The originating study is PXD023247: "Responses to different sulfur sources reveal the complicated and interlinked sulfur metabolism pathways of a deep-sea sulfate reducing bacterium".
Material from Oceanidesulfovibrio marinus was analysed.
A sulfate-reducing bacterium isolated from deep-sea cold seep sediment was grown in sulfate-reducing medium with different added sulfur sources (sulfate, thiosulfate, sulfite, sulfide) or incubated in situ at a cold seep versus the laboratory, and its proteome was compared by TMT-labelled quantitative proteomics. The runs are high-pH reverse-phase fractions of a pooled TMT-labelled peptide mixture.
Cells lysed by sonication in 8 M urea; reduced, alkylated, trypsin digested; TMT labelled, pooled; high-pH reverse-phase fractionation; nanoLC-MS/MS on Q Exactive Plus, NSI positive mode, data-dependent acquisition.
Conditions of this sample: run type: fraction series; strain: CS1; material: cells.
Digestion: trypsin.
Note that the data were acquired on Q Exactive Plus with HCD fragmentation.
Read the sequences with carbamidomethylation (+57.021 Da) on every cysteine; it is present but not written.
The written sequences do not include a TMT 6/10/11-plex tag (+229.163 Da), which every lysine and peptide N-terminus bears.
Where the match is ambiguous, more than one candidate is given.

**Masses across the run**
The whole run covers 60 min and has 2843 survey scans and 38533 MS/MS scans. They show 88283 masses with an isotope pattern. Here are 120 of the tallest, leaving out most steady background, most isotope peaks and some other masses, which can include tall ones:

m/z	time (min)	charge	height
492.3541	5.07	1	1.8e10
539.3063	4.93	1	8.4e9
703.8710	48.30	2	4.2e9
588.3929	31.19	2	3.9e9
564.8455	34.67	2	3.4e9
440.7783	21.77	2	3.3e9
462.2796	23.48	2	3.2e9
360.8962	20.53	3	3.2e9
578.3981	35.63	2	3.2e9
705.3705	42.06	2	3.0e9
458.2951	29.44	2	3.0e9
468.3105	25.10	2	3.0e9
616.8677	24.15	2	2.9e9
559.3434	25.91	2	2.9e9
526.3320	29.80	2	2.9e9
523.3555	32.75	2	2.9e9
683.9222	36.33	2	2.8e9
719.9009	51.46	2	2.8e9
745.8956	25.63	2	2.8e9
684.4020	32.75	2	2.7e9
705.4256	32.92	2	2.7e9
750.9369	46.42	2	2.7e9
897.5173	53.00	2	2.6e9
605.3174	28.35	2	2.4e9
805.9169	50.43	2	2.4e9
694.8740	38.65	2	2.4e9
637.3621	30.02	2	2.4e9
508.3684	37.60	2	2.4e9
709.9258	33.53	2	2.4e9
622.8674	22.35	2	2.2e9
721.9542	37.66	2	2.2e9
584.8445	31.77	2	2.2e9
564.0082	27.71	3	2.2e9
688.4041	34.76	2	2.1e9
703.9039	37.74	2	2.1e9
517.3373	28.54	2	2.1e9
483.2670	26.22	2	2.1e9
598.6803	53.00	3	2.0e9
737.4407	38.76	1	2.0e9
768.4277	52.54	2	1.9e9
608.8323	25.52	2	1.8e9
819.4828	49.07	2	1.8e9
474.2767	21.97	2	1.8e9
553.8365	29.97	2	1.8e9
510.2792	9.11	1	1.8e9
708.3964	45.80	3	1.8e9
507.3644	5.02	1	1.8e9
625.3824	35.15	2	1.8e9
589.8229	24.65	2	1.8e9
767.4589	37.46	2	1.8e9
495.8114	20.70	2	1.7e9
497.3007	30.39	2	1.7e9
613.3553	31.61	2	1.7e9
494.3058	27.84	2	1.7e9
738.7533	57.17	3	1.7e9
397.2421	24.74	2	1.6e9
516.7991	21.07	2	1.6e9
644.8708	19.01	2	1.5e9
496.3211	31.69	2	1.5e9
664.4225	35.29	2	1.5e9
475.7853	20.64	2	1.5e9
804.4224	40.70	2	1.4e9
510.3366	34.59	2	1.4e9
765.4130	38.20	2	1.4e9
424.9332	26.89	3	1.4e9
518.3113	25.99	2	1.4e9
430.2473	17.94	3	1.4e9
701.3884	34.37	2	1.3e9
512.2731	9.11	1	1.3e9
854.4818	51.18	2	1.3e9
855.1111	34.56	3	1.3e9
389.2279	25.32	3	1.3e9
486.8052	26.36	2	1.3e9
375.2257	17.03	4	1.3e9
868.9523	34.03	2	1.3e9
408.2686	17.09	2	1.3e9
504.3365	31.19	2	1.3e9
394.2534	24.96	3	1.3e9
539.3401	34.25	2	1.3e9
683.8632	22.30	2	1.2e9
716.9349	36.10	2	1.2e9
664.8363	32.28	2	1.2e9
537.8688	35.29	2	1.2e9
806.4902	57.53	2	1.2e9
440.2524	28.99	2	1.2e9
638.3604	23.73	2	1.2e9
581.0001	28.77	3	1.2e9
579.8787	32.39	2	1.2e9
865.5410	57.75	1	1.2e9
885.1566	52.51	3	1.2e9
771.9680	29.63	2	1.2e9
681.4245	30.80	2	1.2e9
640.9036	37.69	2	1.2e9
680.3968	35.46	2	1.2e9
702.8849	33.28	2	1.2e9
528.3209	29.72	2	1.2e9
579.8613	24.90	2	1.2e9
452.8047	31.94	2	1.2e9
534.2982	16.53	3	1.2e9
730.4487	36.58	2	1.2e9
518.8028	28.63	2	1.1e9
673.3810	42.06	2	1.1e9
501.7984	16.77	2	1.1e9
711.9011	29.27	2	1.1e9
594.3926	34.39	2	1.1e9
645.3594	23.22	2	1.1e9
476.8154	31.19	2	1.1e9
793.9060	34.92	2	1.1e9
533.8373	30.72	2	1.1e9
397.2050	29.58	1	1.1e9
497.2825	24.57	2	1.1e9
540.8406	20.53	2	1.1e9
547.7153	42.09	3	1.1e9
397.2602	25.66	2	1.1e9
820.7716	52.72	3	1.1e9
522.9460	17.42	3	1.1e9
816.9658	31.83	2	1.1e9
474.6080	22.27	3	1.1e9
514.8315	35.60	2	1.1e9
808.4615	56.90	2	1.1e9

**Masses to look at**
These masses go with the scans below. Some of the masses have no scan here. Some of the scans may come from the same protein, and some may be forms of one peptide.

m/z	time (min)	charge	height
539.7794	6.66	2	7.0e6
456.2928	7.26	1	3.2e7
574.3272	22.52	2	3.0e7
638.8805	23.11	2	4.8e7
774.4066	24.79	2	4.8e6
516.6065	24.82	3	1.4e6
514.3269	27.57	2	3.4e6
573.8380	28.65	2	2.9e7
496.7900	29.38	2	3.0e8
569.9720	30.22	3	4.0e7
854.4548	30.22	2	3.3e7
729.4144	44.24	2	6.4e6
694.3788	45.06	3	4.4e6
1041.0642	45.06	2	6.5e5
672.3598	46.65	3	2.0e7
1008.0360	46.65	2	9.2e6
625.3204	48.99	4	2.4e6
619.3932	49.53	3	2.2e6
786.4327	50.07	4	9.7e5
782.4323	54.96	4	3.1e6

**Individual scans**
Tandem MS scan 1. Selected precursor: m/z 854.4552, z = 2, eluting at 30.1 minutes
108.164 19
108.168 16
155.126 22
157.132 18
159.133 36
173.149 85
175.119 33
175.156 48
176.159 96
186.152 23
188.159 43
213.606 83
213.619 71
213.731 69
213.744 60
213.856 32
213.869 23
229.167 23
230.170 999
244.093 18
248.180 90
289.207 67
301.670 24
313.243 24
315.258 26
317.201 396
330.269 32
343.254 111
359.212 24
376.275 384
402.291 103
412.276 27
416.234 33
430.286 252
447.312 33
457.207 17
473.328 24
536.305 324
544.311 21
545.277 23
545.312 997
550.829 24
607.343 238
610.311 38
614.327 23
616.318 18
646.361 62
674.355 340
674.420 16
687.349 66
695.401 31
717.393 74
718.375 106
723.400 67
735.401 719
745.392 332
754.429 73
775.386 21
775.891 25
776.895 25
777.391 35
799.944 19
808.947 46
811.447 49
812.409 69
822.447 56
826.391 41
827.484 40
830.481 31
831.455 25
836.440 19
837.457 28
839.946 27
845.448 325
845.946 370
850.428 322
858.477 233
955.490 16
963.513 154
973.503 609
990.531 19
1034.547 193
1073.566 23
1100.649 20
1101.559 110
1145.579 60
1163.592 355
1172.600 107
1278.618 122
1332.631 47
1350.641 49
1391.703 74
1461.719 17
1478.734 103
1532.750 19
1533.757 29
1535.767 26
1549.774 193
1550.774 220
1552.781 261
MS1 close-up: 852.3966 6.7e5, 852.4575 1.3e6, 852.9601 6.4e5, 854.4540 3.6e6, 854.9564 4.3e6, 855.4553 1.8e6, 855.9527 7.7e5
Assigned peaks:
  376.275 y1
  536.305 y2
  607.343 y3
  735.401 y4
  850.428 y5
  963.513 y6
  1034.547 y7
  1163.592 y8
  1278.618 y9
  1391.703 y10
  317.201 b1
  430.286 b2
  545.312 b3
  674.355 b4
  745.392 b5
  858.477 b6
  973.503 b7
  1101.559 b8
  1172.600 b9
  1332.631 b10
  717.393 y4-H2O
  718.375 y4-NH3
  1145.579 y8-H2O
  687.349 y10-H2O^2
  412.276 b2-H2O
  955.490 b7-H2O
  289.207 a1
  402.291 a2
  646.361 a4
  830.481 a6
  1073.566 a8
  845.448 p-H2O^2
  845.946 p-NH3^2
  244.093 internal DQ
  230.170 intact tag
Likeliest peptide: SIDEAIDQACK 0.99

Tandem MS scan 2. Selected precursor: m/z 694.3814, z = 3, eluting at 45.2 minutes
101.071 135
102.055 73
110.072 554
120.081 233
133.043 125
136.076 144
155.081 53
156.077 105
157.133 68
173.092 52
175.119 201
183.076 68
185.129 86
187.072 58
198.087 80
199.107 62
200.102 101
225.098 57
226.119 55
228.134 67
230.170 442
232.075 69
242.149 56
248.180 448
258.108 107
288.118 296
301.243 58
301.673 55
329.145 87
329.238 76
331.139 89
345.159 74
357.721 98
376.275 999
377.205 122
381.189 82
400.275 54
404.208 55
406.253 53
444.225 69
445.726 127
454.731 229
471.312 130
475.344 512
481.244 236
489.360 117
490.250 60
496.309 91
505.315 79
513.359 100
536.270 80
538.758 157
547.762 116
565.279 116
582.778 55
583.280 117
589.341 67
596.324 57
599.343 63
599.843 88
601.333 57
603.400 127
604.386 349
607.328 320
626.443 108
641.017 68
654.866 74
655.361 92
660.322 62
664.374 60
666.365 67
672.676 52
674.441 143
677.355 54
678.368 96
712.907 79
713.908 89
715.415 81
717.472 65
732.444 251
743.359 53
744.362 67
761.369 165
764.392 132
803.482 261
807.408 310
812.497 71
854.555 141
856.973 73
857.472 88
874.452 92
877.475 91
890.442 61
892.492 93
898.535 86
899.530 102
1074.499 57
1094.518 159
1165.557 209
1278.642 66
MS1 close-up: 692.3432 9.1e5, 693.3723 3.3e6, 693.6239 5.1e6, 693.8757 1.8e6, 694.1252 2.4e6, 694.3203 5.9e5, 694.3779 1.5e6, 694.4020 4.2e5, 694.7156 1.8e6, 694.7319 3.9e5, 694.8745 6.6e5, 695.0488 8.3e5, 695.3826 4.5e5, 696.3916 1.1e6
Assigned peaks:
  376.275 y1
  475.344 y2
  604.386 y3
  732.444 y4
  803.482 y5
  565.279 b3
  678.368 b4
  807.408 b5
  1094.518 b8
  1165.557 b9
  1278.642 b10
  715.415 y4-NH3
  357.721 y4-H2O^2
  899.530 y6-NH3
  890.442 b6-H2O
  258.108 internal ADA
  288.118 internal TAD
  329.145 internal AQE
  101.071 immonium Q
  102.055 immonium E
  136.076 immonium Y
  230.170 intact tag
Likeliest peptide: GYDLETADALAQEVK 0.99
Apparently also in the isolation window: M[+15.9949]PADTLQCALVQAEVSHANIK (4+, m/z 693.37): y2 489.360, y3 603.400, b4 660.322, y4 674.441, b5 761.369, b6 874.452, y6 898.535

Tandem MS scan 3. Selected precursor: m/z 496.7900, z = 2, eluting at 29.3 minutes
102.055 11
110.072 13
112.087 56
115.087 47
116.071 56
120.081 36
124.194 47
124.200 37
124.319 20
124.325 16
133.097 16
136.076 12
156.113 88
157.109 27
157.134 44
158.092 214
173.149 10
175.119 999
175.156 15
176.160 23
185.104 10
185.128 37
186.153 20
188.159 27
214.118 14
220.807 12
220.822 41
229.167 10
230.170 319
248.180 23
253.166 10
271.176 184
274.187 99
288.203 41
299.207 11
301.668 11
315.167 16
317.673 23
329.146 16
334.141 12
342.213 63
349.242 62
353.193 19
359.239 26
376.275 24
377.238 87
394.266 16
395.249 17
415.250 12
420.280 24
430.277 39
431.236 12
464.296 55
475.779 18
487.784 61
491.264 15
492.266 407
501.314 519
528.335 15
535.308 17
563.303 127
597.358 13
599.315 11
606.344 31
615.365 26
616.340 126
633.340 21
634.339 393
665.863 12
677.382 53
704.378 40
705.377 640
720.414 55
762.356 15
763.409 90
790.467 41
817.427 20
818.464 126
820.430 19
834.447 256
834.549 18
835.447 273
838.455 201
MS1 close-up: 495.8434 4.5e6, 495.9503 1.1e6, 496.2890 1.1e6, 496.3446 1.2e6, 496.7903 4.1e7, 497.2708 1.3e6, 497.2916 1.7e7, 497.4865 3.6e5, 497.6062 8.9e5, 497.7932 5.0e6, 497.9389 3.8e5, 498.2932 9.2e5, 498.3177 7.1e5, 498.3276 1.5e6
Assigned peaks:
  175.119 y1
  288.203 y2
  359.239 y3
  430.277 y4
  501.314 y5
  616.340 y6
  377.238 b1
  492.266 b2
  563.303 b3
  634.339 b4
  705.377 b5
  818.464 b6
  157.109 y1-H2O
  158.092 y1-NH3
  271.176 y2-NH3
  342.213 y3-NH3
  599.315 y6-NH3
  349.242 a1
  535.308 a3
  606.344 a4
  677.382 a5
  790.467 a6
  487.784 p-H2O^2
  157.134 internal AL-CO
  185.128 internal AL
  214.118 internal AAA
  329.146 internal DAAA
  112.087 immonium R-NH3
  120.081 immonium F
  230.170 intact tag
Likeliest peptide: FDAAALR 0.99

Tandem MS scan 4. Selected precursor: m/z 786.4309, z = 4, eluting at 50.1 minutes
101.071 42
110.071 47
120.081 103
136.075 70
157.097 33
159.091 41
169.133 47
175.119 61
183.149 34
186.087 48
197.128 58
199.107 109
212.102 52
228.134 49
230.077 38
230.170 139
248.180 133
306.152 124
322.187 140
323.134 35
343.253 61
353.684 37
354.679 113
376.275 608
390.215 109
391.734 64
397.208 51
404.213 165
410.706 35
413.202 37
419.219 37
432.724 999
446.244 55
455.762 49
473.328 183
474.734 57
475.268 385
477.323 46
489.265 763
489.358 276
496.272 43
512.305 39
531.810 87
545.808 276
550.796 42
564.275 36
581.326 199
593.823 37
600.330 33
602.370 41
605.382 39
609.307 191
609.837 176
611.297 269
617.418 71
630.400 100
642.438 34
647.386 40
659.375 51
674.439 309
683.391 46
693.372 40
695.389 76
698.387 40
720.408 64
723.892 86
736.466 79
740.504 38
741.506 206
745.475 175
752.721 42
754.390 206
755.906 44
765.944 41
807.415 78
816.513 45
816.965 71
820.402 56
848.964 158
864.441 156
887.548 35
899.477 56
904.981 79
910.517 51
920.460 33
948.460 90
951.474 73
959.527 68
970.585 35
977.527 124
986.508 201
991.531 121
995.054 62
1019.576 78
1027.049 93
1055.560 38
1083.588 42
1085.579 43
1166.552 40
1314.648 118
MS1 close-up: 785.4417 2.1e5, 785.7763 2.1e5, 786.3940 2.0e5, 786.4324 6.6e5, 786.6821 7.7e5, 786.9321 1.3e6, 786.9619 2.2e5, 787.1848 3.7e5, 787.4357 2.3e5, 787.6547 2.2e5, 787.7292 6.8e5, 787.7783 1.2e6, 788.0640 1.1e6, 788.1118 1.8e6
Assigned peaks:
  376.275 y1
  489.358 y2
  617.418 y3
  674.439 y4
  745.475 y5
  816.513 y6
  887.548 y7
  693.372 y11^2
  848.964 y14^2
  991.531 y17^2
  1027.049 y18^2
  1083.588 y19^2
  496.272 b2
  611.297 b3
  306.152 b3^2
  354.679 b4^2
  807.415 b5
  404.213 b5^2
  864.441 b6
  432.724 b6^2
  977.527 b7
  489.265 b7^2
  545.808 b8^2
  581.326 b9^2
  609.837 b10^2
  659.375 b11^2
  723.892 b12^2
  752.721 b19^3
  970.585 y8-CH4SO
  816.965 y14-CH4SO^2
  904.981 y15-NH3^2
  959.527 y17-CH4SO^2
  995.054 y18-CH4SO^2
  157.097 internal VG
  169.133 internal PV-CO
  186.087 internal GQ
  197.128 internal PV
  228.134 internal AGV
  564.275 internal PLTHD
  101.071 immonium Q
  110.071 immonium H
  230.170 intact tag
Likeliest peptide: EHDPVGIIAGVEPLTHDVM[+15.9949]AAAGQLK 0.99

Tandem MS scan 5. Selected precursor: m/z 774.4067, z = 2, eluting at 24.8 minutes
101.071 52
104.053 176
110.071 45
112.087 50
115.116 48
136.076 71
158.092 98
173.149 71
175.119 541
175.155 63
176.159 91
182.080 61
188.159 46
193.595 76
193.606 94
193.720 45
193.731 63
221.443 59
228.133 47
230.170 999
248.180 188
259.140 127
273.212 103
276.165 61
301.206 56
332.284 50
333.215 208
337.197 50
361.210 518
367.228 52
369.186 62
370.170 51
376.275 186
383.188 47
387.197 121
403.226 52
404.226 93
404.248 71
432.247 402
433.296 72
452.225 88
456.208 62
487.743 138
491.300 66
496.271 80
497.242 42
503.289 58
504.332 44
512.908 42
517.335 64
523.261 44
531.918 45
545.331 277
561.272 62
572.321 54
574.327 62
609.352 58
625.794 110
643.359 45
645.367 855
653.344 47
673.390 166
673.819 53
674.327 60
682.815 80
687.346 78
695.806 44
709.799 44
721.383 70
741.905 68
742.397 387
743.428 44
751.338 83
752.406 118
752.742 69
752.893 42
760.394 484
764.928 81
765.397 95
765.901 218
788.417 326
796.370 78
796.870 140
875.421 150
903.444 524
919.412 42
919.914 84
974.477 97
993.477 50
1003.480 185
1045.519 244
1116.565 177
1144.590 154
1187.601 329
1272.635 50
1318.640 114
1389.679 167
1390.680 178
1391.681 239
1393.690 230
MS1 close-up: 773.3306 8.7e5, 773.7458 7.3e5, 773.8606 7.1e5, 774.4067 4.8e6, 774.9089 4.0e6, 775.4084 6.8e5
Assigned peaks:
  175.119 y1
  276.165 y2
  404.226 y3
  503.289 y4
  574.327 y5
  645.367 y6
  760.394 y7
  875.421 y8
  1003.480 y9
  1116.565 y10
  1187.601 y11
  361.210 b1
  432.247 b2
  545.331 b3
  673.390 b4
  788.417 b5
  903.444 b6
  974.477 b7
  1045.519 b8
  1144.590 b9
  1272.635 b10
  158.092 y1-NH3
  259.140 y2-NH3
  387.197 y3-NH3
  333.215 a1
  517.335 a3
  765.397 p-H2O^2
  228.133 internal VQ
  101.071 immonium Q
  104.053 immonium M
  112.087 immonium R-NH3
  230.170 intact tag
Likeliest peptide: MALQDDAAVQTR 0.99

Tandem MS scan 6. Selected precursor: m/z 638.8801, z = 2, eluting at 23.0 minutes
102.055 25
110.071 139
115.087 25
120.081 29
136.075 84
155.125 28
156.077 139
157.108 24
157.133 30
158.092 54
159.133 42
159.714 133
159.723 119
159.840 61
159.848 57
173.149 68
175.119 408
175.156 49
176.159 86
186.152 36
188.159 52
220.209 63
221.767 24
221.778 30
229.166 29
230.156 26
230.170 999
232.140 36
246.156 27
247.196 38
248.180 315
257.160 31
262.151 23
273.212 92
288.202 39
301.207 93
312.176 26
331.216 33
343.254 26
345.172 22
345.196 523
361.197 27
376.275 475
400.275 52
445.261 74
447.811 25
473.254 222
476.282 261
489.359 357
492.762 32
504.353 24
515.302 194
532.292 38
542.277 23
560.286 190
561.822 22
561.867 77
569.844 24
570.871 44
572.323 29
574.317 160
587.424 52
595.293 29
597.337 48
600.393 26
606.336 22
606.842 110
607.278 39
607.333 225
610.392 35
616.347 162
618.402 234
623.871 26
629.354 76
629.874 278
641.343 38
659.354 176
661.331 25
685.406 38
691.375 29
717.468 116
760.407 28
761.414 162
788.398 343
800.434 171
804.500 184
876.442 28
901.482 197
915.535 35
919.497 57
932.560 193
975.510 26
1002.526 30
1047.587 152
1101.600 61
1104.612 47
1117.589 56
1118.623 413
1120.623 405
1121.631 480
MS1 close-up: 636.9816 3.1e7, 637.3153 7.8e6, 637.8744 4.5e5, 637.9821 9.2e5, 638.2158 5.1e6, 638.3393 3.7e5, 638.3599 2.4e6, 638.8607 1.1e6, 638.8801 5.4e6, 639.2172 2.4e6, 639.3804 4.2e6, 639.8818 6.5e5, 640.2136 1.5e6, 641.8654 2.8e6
Assigned peaks:
  376.275 y1
  489.359 y2
  618.402 y3
  717.468 y4
  804.500 y5
  932.560 y6
  345.196 b1
  473.254 b2
  560.286 b3
  659.354 b4
  788.398 b5
  901.482 b6
  600.393 y3-H2O
  915.535 y6-NH3
  542.277 b3-H2O
  641.343 b4-H2O
  445.261 a2
  532.292 a3
  760.407 a5
  629.874 p-H2O^2
  102.055 immonium E
  230.170 intact tag
Likeliest peptide: DQSVELK 0.99

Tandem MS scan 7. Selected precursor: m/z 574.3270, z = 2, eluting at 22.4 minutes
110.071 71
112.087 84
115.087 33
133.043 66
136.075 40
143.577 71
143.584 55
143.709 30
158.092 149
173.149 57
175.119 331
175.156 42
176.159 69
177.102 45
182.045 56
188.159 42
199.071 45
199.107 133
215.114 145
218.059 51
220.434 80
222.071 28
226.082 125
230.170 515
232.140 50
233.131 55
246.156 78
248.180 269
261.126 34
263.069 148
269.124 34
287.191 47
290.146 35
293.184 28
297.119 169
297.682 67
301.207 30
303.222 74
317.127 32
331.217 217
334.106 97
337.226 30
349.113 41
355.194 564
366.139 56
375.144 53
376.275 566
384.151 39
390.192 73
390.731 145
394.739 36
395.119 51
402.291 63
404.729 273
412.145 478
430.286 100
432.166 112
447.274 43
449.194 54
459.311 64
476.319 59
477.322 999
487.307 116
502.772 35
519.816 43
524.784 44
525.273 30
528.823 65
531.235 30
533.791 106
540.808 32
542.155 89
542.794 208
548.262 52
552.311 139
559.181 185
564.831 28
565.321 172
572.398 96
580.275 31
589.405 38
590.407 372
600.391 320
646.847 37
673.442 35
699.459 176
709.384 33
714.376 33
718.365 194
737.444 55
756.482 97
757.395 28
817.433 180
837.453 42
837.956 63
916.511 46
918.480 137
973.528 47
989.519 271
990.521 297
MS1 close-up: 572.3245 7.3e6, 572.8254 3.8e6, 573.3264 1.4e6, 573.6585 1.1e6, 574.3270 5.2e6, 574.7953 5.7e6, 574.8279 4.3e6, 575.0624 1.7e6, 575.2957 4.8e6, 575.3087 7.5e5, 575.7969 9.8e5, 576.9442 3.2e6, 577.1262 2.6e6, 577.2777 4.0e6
Assigned peaks:
  175.119 y1
  232.140 y2
  449.194 y4
  548.262 y5
  718.365 y7
  817.433 y8
  331.217 b1
  430.286 b2
  487.307 b3
  600.391 b4
  699.459 b5
  756.482 b6
  916.511 b7
  973.528 b8
  158.092 y1-NH3
  215.114 y2-NH3
  375.144 y3-NH3
  432.166 y4-NH3
  531.235 y5-NH3
  303.222 a1
  402.291 a2
  459.311 a3
  572.398 a4
  565.321 p-H2O^2
  317.127 internal VGC
  112.087 immonium R-NH3
  133.043 immonium C(cam)
  230.170 intact tag
Likeliest peptide: TVGLVGCGR 0.99

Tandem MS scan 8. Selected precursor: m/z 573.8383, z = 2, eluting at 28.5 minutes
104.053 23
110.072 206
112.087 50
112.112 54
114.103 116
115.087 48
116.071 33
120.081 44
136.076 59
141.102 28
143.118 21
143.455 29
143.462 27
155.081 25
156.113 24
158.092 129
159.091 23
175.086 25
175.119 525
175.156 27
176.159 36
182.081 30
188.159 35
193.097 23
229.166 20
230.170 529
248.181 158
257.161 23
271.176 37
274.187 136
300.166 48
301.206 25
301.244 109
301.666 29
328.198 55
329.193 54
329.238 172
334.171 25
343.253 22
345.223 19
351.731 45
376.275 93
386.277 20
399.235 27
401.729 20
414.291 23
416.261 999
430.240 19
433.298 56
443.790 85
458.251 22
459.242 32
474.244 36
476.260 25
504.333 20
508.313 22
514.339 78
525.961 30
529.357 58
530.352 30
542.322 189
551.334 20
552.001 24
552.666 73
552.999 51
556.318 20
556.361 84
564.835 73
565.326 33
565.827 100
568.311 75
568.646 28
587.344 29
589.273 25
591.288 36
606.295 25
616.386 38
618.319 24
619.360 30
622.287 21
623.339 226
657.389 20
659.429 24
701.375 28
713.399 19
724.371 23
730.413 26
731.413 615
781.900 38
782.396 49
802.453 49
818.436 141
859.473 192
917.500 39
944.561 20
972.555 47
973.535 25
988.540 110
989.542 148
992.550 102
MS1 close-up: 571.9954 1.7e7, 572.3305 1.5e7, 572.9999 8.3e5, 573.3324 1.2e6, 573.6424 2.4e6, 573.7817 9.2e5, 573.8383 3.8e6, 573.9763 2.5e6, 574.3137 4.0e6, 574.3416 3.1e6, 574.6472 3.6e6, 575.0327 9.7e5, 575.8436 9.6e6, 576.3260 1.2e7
Assigned peaks:
  175.119 y1
  345.223 y3
  416.261 y4
  618.319 y6
  818.436 y8
  329.238 b1
  529.357 b3
  616.386 b4
  731.413 b5
  802.453 b6
  859.473 b7
  972.555 b8
  158.092 y1-NH3
  271.176 y2-NH3
  328.198 y3-NH3
  399.235 y4-NH3
  713.399 b5-H2O
  301.244 a1
  944.561 a8
  564.835 p-H2O^2
  565.326 p-NH3^2
  112.087 immonium R-NH3
  230.170 intact tag
Likeliest peptide: VSLSDAGIR 0.98

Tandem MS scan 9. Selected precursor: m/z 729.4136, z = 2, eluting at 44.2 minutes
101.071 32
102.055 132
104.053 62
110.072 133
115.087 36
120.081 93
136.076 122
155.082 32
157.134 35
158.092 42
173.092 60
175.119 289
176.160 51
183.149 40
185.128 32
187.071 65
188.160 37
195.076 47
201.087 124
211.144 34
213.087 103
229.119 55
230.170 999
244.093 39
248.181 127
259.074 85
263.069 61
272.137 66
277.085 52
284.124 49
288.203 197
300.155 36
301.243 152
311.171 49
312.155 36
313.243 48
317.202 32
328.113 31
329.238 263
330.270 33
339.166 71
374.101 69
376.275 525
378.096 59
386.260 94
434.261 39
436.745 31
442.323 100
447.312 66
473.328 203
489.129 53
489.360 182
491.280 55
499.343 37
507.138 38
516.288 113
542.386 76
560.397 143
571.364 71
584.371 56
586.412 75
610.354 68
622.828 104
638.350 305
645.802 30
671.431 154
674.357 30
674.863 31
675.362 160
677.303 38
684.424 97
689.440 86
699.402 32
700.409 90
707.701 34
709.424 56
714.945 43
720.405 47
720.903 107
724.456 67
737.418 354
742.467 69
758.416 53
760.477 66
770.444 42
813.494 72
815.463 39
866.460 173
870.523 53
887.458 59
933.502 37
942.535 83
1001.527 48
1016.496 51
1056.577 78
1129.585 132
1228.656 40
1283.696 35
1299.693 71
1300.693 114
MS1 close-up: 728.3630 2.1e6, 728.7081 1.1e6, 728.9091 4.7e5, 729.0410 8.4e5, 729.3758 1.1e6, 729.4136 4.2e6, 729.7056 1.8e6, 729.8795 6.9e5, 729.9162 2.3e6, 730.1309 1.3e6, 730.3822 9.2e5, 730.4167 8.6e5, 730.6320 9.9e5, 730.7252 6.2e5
Assigned peaks:
  175.119 y1
  516.288 y4
  758.416 y6
  887.458 y7
  1016.496 y8
  1129.585 y9
  329.238 b1
  442.323 b2
  571.364 b3
  700.409 b4
  813.494 b5
  942.535 b6
  1056.577 b7
  1283.696 b9
  158.092 y1-NH3
  272.137 y2-NH3
  301.243 a1
  720.405 p-H2O^2
  720.903 p-NH3^2
  102.055 immonium E
  230.170 intact tag
Likeliest peptide: VLEELENINR 0.99
Apparently also in the isolation window: VLNQMGEAETALADPDVYADHAK (4+, m/z 729.88): y1 376.275, y2 447.312, y3 584.371, b4 684.424, y4 699.402, b5 815.463, y6 933.502, b7 1001.527

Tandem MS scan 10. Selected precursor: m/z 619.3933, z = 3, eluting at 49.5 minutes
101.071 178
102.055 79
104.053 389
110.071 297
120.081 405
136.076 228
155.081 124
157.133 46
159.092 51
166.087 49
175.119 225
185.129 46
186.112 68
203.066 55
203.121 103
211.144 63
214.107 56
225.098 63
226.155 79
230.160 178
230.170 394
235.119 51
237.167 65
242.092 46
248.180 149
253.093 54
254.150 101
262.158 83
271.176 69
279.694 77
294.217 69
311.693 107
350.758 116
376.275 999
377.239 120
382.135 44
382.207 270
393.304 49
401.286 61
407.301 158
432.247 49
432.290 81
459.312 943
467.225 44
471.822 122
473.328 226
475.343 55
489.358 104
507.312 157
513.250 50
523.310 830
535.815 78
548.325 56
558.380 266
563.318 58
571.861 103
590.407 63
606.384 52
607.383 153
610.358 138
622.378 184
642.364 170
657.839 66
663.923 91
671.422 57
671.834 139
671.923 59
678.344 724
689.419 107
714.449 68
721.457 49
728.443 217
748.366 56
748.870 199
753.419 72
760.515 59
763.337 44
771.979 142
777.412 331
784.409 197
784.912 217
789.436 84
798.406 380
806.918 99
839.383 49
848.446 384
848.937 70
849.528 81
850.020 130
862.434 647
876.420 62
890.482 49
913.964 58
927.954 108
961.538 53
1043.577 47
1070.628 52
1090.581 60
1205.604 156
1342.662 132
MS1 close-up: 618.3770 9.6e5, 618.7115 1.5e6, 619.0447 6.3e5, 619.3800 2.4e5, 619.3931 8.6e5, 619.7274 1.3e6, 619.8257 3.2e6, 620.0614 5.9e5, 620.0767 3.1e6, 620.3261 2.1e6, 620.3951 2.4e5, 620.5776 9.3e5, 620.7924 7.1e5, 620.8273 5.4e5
Assigned peaks:
  175.119 y1
  401.286 y3
  714.449 y6
  1043.577 y9
  294.217 b1^2
  350.758 b2^2
  407.301 b3^2
  471.822 b4^2
  571.861 b6^2
  607.383 b7^2
  663.923 b8^2
  728.443 b9^2
  271.176 y2-NH3
  102.055 immonium E
  230.170 intact tag
Likeliest peptide: KLIEAEALELIR 0.90
Apparently also in the isolation window: FWDVALEDHPGVQM[+15.9949]VMK (4+, m/z 619.83): y1 376.275, y2 507.312, b2 563.318, y3 606.384, b3 678.344, y4 753.419, b4 777.412, b5 848.446, b6 961.538, b7 1090.581, b8 1205.604, b9 1342.662

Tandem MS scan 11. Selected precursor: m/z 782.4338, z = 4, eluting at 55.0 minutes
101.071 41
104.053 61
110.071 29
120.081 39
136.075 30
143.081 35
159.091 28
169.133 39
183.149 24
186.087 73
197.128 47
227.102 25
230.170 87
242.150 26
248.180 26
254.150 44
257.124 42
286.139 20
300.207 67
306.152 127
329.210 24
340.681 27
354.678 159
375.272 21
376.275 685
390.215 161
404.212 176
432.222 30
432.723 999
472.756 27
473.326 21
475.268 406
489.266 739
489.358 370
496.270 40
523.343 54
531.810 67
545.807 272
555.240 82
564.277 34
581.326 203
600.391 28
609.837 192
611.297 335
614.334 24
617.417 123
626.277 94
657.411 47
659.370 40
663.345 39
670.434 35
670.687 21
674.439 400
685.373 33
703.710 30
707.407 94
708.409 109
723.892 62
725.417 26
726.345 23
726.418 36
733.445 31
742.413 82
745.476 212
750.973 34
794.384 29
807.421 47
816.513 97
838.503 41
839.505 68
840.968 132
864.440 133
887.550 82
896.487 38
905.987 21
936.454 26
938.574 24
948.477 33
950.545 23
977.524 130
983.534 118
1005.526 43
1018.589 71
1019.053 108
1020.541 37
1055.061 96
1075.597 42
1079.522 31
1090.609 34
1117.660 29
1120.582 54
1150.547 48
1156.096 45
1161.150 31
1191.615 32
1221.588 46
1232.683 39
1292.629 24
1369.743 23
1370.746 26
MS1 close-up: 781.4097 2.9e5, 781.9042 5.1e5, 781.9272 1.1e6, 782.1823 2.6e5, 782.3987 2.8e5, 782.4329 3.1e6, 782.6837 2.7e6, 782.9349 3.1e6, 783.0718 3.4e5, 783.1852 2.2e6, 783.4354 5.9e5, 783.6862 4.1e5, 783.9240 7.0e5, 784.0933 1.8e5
Compared with scan 4, this peptide measures about 15.99 Da lighter. Shared peaks include that scan's b12^2, y1, y2, y3, y4, y5, y6 and y7. Shifted by that mass, divided by the ion's charge: that scan's y11^2 to 685.373, y14^2 to 840.968, y17^2 to 983.534, y18^2 to 1019.053, y19^2 to 1075.597.
Assigned peaks:
  376.275 y1
  489.358 y2
  617.417 y3
  674.439 y4
  745.476 y5
  816.513 y6
  887.550 y7
  1018.589 y8
  1117.660 y9
  1232.683 y10
  1369.743 y11
  685.373 y11^2
  840.968 y14^2
  983.534 y17^2
  1019.053 y18^2
  1075.597 y19^2
  496.270 b2
  611.297 b3
  306.152 b3^2
  354.678 b4^2
  807.421 b5
  404.212 b5^2
  864.440 b6
  432.723 b6^2
  977.524 b7
  489.266 b7^2
  1090.609 b8
  545.807 b8^2
  581.326 b9^2
  609.837 b10^2
  659.370 b11^2
  723.892 b12^2
  1005.526 b17^2
  670.687 b17^3
  1055.061 b18^2
  703.710 b18^3
  1120.582 b19^2
  1156.096 b20^2
  1191.615 b21^2
  600.391 y3-NH3
  657.411 y4-NH3
  329.210 y4-NH3^2
  896.487 y15-H2O^2
  143.081 internal AA
  169.133 internal PV-CO
  186.087 internal GQ
  197.128 internal PV
  227.102 internal EP
  242.150 internal QL
  254.150 internal PVG
  257.124 internal AGQ
  286.139 internal GVE
  564.277 internal PLTHD
  663.345 internal PLTHDV
  101.071 immonium Q
  104.053 immonium M
  110.071 immonium H
  230.170 intact tag
  1370.746 y11 13C
Likeliest peptide: EHDPVGIIAGVEPLTHDVMAAAGQLK 0.99

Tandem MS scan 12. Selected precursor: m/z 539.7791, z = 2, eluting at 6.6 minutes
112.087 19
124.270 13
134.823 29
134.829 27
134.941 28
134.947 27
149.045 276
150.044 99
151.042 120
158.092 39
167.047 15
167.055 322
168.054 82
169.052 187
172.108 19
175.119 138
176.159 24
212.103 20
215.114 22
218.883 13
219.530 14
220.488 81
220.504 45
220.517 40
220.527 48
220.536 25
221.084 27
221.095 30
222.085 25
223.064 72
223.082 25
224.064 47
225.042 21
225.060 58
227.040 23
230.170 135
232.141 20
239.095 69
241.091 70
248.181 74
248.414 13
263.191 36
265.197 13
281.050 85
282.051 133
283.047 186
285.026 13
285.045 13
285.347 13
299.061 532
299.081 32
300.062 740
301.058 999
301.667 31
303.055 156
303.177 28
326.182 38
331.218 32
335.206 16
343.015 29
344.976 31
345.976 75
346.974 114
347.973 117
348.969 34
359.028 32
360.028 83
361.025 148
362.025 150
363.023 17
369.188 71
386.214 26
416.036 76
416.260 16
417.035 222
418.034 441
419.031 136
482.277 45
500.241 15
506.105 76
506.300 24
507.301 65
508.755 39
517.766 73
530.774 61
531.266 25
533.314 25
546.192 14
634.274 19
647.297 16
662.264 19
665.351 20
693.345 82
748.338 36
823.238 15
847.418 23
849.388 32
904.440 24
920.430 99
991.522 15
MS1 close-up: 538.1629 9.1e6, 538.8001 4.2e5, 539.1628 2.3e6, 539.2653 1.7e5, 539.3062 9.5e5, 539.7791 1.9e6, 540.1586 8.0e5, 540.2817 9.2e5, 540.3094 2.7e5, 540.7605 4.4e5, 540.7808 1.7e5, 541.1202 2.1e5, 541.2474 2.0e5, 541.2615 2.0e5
Assigned peaks:
  175.119 y1
  232.141 y2
  386.214 y4
  647.297 y6
  748.338 y7
  331.218 b1
  533.314 b3
  693.345 b4
  847.418 b6
  904.440 b7
  158.092 y1-NH3
  215.114 y2-NH3
  369.188 y4-NH3
  665.351 a4
  530.774 p-H2O^2
  531.266 p-NH3^2
  112.087 immonium R-NH3
  230.170 intact tag
Likeliest peptide: TTTCPGGR 0.90

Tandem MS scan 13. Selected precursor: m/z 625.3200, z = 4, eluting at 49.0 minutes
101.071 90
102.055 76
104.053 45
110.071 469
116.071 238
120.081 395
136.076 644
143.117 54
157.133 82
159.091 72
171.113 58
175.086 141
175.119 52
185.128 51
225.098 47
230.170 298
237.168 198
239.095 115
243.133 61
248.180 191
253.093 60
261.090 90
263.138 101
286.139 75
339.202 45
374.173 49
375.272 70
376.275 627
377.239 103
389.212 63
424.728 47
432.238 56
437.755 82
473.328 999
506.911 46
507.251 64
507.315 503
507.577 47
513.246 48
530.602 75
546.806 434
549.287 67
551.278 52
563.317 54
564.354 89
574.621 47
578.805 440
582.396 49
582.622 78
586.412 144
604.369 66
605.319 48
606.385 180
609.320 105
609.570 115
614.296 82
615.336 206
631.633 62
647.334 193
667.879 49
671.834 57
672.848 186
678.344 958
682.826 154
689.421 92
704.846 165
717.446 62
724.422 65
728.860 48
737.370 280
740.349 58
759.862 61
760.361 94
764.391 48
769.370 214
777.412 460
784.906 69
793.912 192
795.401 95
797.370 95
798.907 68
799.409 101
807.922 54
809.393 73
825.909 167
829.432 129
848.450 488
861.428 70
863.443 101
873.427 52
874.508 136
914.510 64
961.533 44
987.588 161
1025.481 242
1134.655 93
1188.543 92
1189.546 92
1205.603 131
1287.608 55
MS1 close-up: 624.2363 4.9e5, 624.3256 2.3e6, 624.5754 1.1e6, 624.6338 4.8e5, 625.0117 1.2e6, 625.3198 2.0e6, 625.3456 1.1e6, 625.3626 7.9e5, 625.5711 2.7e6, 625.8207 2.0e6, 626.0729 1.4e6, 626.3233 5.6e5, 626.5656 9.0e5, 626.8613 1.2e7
Assigned peaks: no assignments
Likeliest peptide: no confident match
Seems to contain ions of: FWDVALEDHPGVQM[+15.9949]VM[+15.9949]K (4+, m/z 623.82): y1 376.275, b2 563.317, b3 678.344, b4 777.412, b5 848.450, b6 961.533, b8 1205.603

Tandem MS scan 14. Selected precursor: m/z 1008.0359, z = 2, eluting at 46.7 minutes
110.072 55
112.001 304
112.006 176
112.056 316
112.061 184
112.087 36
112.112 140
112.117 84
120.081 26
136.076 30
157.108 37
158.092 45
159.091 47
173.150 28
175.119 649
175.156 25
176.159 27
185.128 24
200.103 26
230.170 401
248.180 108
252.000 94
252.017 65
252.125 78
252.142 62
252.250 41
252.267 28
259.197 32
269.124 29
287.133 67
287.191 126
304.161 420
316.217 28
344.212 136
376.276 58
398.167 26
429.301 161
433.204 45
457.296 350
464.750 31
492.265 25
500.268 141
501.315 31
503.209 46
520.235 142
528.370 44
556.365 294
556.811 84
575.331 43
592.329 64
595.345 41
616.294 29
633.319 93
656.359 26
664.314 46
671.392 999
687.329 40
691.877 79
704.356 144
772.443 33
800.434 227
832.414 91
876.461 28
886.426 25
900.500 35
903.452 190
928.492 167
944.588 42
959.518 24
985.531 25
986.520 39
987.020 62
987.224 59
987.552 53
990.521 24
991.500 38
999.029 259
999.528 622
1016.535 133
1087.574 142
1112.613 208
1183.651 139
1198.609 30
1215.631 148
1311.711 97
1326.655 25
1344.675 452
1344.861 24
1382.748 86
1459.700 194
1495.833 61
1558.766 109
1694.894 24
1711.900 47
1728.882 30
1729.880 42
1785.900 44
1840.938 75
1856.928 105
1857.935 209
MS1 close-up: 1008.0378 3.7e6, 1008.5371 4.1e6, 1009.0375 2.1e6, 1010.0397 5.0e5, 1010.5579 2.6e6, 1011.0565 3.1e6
Assigned peaks:
  175.119 y1
  304.161 y2
  433.204 y3
  520.235 y4
  633.319 y5
  704.356 y6
  832.414 y7
  903.452 y8
  1016.535 y9
  1087.574 y10
  1215.631 y11
  1344.675 y12
  1459.700 y13
  1558.766 y14
  1728.882 y16
  287.191 b1
  344.212 b2
  457.296 b3
  556.365 b4
  671.392 b5
  800.434 b6
  928.492 b7
  999.528 b8
  1112.613 b9
  1183.651 b10
  1311.711 b11
  1382.748 b12
  1495.833 b13
  1711.900 b15
  1840.938 b16
  157.108 y1-H2O
  158.092 y1-NH3
  287.133 y2-NH3
  503.209 y4-NH3
  616.294 y5-NH3
  687.329 y6-NH3
  886.426 y8-NH3
  1198.609 y11-NH3
  1326.655 y12-H2O
  259.197 a1
  316.217 a2
  429.301 a3
  528.370 a4
  772.443 a6
  900.500 a7
  999.029 p-H2O^2
  185.128 internal AL
  200.103 internal QA
  112.087 immonium R-NH3
  230.170 intact tag
  1729.880 y16 13C
Likeliest peptide: GGLVDEQALAQALSEER 0.99

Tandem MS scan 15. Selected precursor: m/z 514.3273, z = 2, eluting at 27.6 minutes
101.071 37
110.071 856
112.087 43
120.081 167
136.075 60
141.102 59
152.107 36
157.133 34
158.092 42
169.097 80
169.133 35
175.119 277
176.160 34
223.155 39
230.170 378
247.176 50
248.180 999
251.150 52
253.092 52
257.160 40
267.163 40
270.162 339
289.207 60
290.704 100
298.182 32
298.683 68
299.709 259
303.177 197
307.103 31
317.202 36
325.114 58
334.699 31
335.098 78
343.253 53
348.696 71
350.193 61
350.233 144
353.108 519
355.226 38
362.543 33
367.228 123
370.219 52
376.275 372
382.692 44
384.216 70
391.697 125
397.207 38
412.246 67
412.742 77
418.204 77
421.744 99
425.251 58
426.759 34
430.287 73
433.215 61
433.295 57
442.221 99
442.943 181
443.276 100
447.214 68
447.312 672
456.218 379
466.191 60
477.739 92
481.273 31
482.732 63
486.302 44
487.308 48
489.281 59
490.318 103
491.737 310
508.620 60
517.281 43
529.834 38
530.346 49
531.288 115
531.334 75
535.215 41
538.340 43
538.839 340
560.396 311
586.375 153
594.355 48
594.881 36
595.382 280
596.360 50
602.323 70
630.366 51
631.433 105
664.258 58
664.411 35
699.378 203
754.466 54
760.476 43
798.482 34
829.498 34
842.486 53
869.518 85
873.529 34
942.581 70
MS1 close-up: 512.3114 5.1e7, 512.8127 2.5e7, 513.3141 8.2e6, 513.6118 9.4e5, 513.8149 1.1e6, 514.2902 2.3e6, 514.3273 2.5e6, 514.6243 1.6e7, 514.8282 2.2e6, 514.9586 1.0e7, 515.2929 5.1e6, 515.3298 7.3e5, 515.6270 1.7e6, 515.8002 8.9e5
Assigned peaks:
  175.119 y1
  317.202 b1
  430.287 b2
  487.308 b3
  586.375 b4
  754.466 b6
  158.092 y1-NH3
  257.160 y2-NH3
  425.251 y4-NH3
  289.207 a1
  112.087 immonium R-NH3
  230.170 intact tag
Likeliest peptide: SLGVPAVR 0.75 or something unlisted 0.25

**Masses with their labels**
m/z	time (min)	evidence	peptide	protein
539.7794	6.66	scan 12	TTTCPGGR	2-oxoglutarate oxidoreductase (A0A6P1ZN89)
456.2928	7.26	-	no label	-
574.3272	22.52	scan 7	TVGLVGCGR	Hydroxyacid dehydrogenase (A0ABX6NFQ8)
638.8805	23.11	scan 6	DQSVELK	khpB
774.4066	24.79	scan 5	MALQDDAAVQTR	khpB
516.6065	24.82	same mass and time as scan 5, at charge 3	MALQDDAAVQTR	khpB
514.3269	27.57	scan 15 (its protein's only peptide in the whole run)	SLGVPAVR (uncertain)	Uncharacterized protein (A0ABX6NGW6), if the peptide is right (rests on one peptide)
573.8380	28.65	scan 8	VSLSDAGIR	Hydroxyacid dehydrogenase (A0ABX6NFQ8)
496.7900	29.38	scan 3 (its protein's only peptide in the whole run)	FDAAALR	Ldh family oxidoreductase (A0A6P1ZEJ5) (rests on one peptide)
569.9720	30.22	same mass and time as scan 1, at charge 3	SIDEAIDQACK	khpB
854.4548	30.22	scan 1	SIDEAIDQACK	khpB
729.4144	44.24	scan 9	VLEELENINR	Efflux RND transporter permease subunit (A0ABX6NKQ5)
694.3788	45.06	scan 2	GYDLETADALAQEVK	Efflux RND transporter permease subunit (A0ABX6NKQ5)
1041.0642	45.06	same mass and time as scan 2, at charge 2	GYDLETADALAQEVK	Efflux RND transporter permease subunit (A0ABX6NKQ5)
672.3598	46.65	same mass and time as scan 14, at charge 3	GGLVDEQALAQALSEER	Hydroxyacid dehydrogenase (A0ABX6NFQ8)
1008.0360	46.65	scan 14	GGLVDEQALAQALSEER	Hydroxyacid dehydrogenase (A0ABX6NFQ8)
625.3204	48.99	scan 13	no label	-
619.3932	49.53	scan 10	KLIEAEALELIR	Hydroxyacid dehydrogenase (A0ABX6NFQ8)
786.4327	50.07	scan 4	EHDPVGIIAGVEPLTHDVM[+15.9949]AAAGQLK	Hydroxyacid dehydrogenase (A0ABX6NFQ8)
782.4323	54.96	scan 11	EHDPVGIIAGVEPLTHDVMAAAGQLK	Hydroxyacid dehydrogenase (A0ABX6NFQ8)

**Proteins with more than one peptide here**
- Scans 1, 5 and 6: 3 peptides of RNA-binding protein KhpB (khpB, A0A6P1ZNG0). These scans cover residues 12-22, 60-66 and 186-197 of its 420 residues.
- Scans 2 and 9: 2 peptides of Efflux RND transporter permease subunit (E8L03_18560, A0ABX6NKQ5). These scans cover residues 299-308 and 681-695 of its 1047 residues.
- Scans 4, 7, 8, 10, 11 and 14: 5 peptides of Hydroxyacid dehydrogenase (E8L03_08985, A0ABX6NFQ8). These scans cover residues 36-73, 123-131, 147-155 and 233-249 of its 308 residues.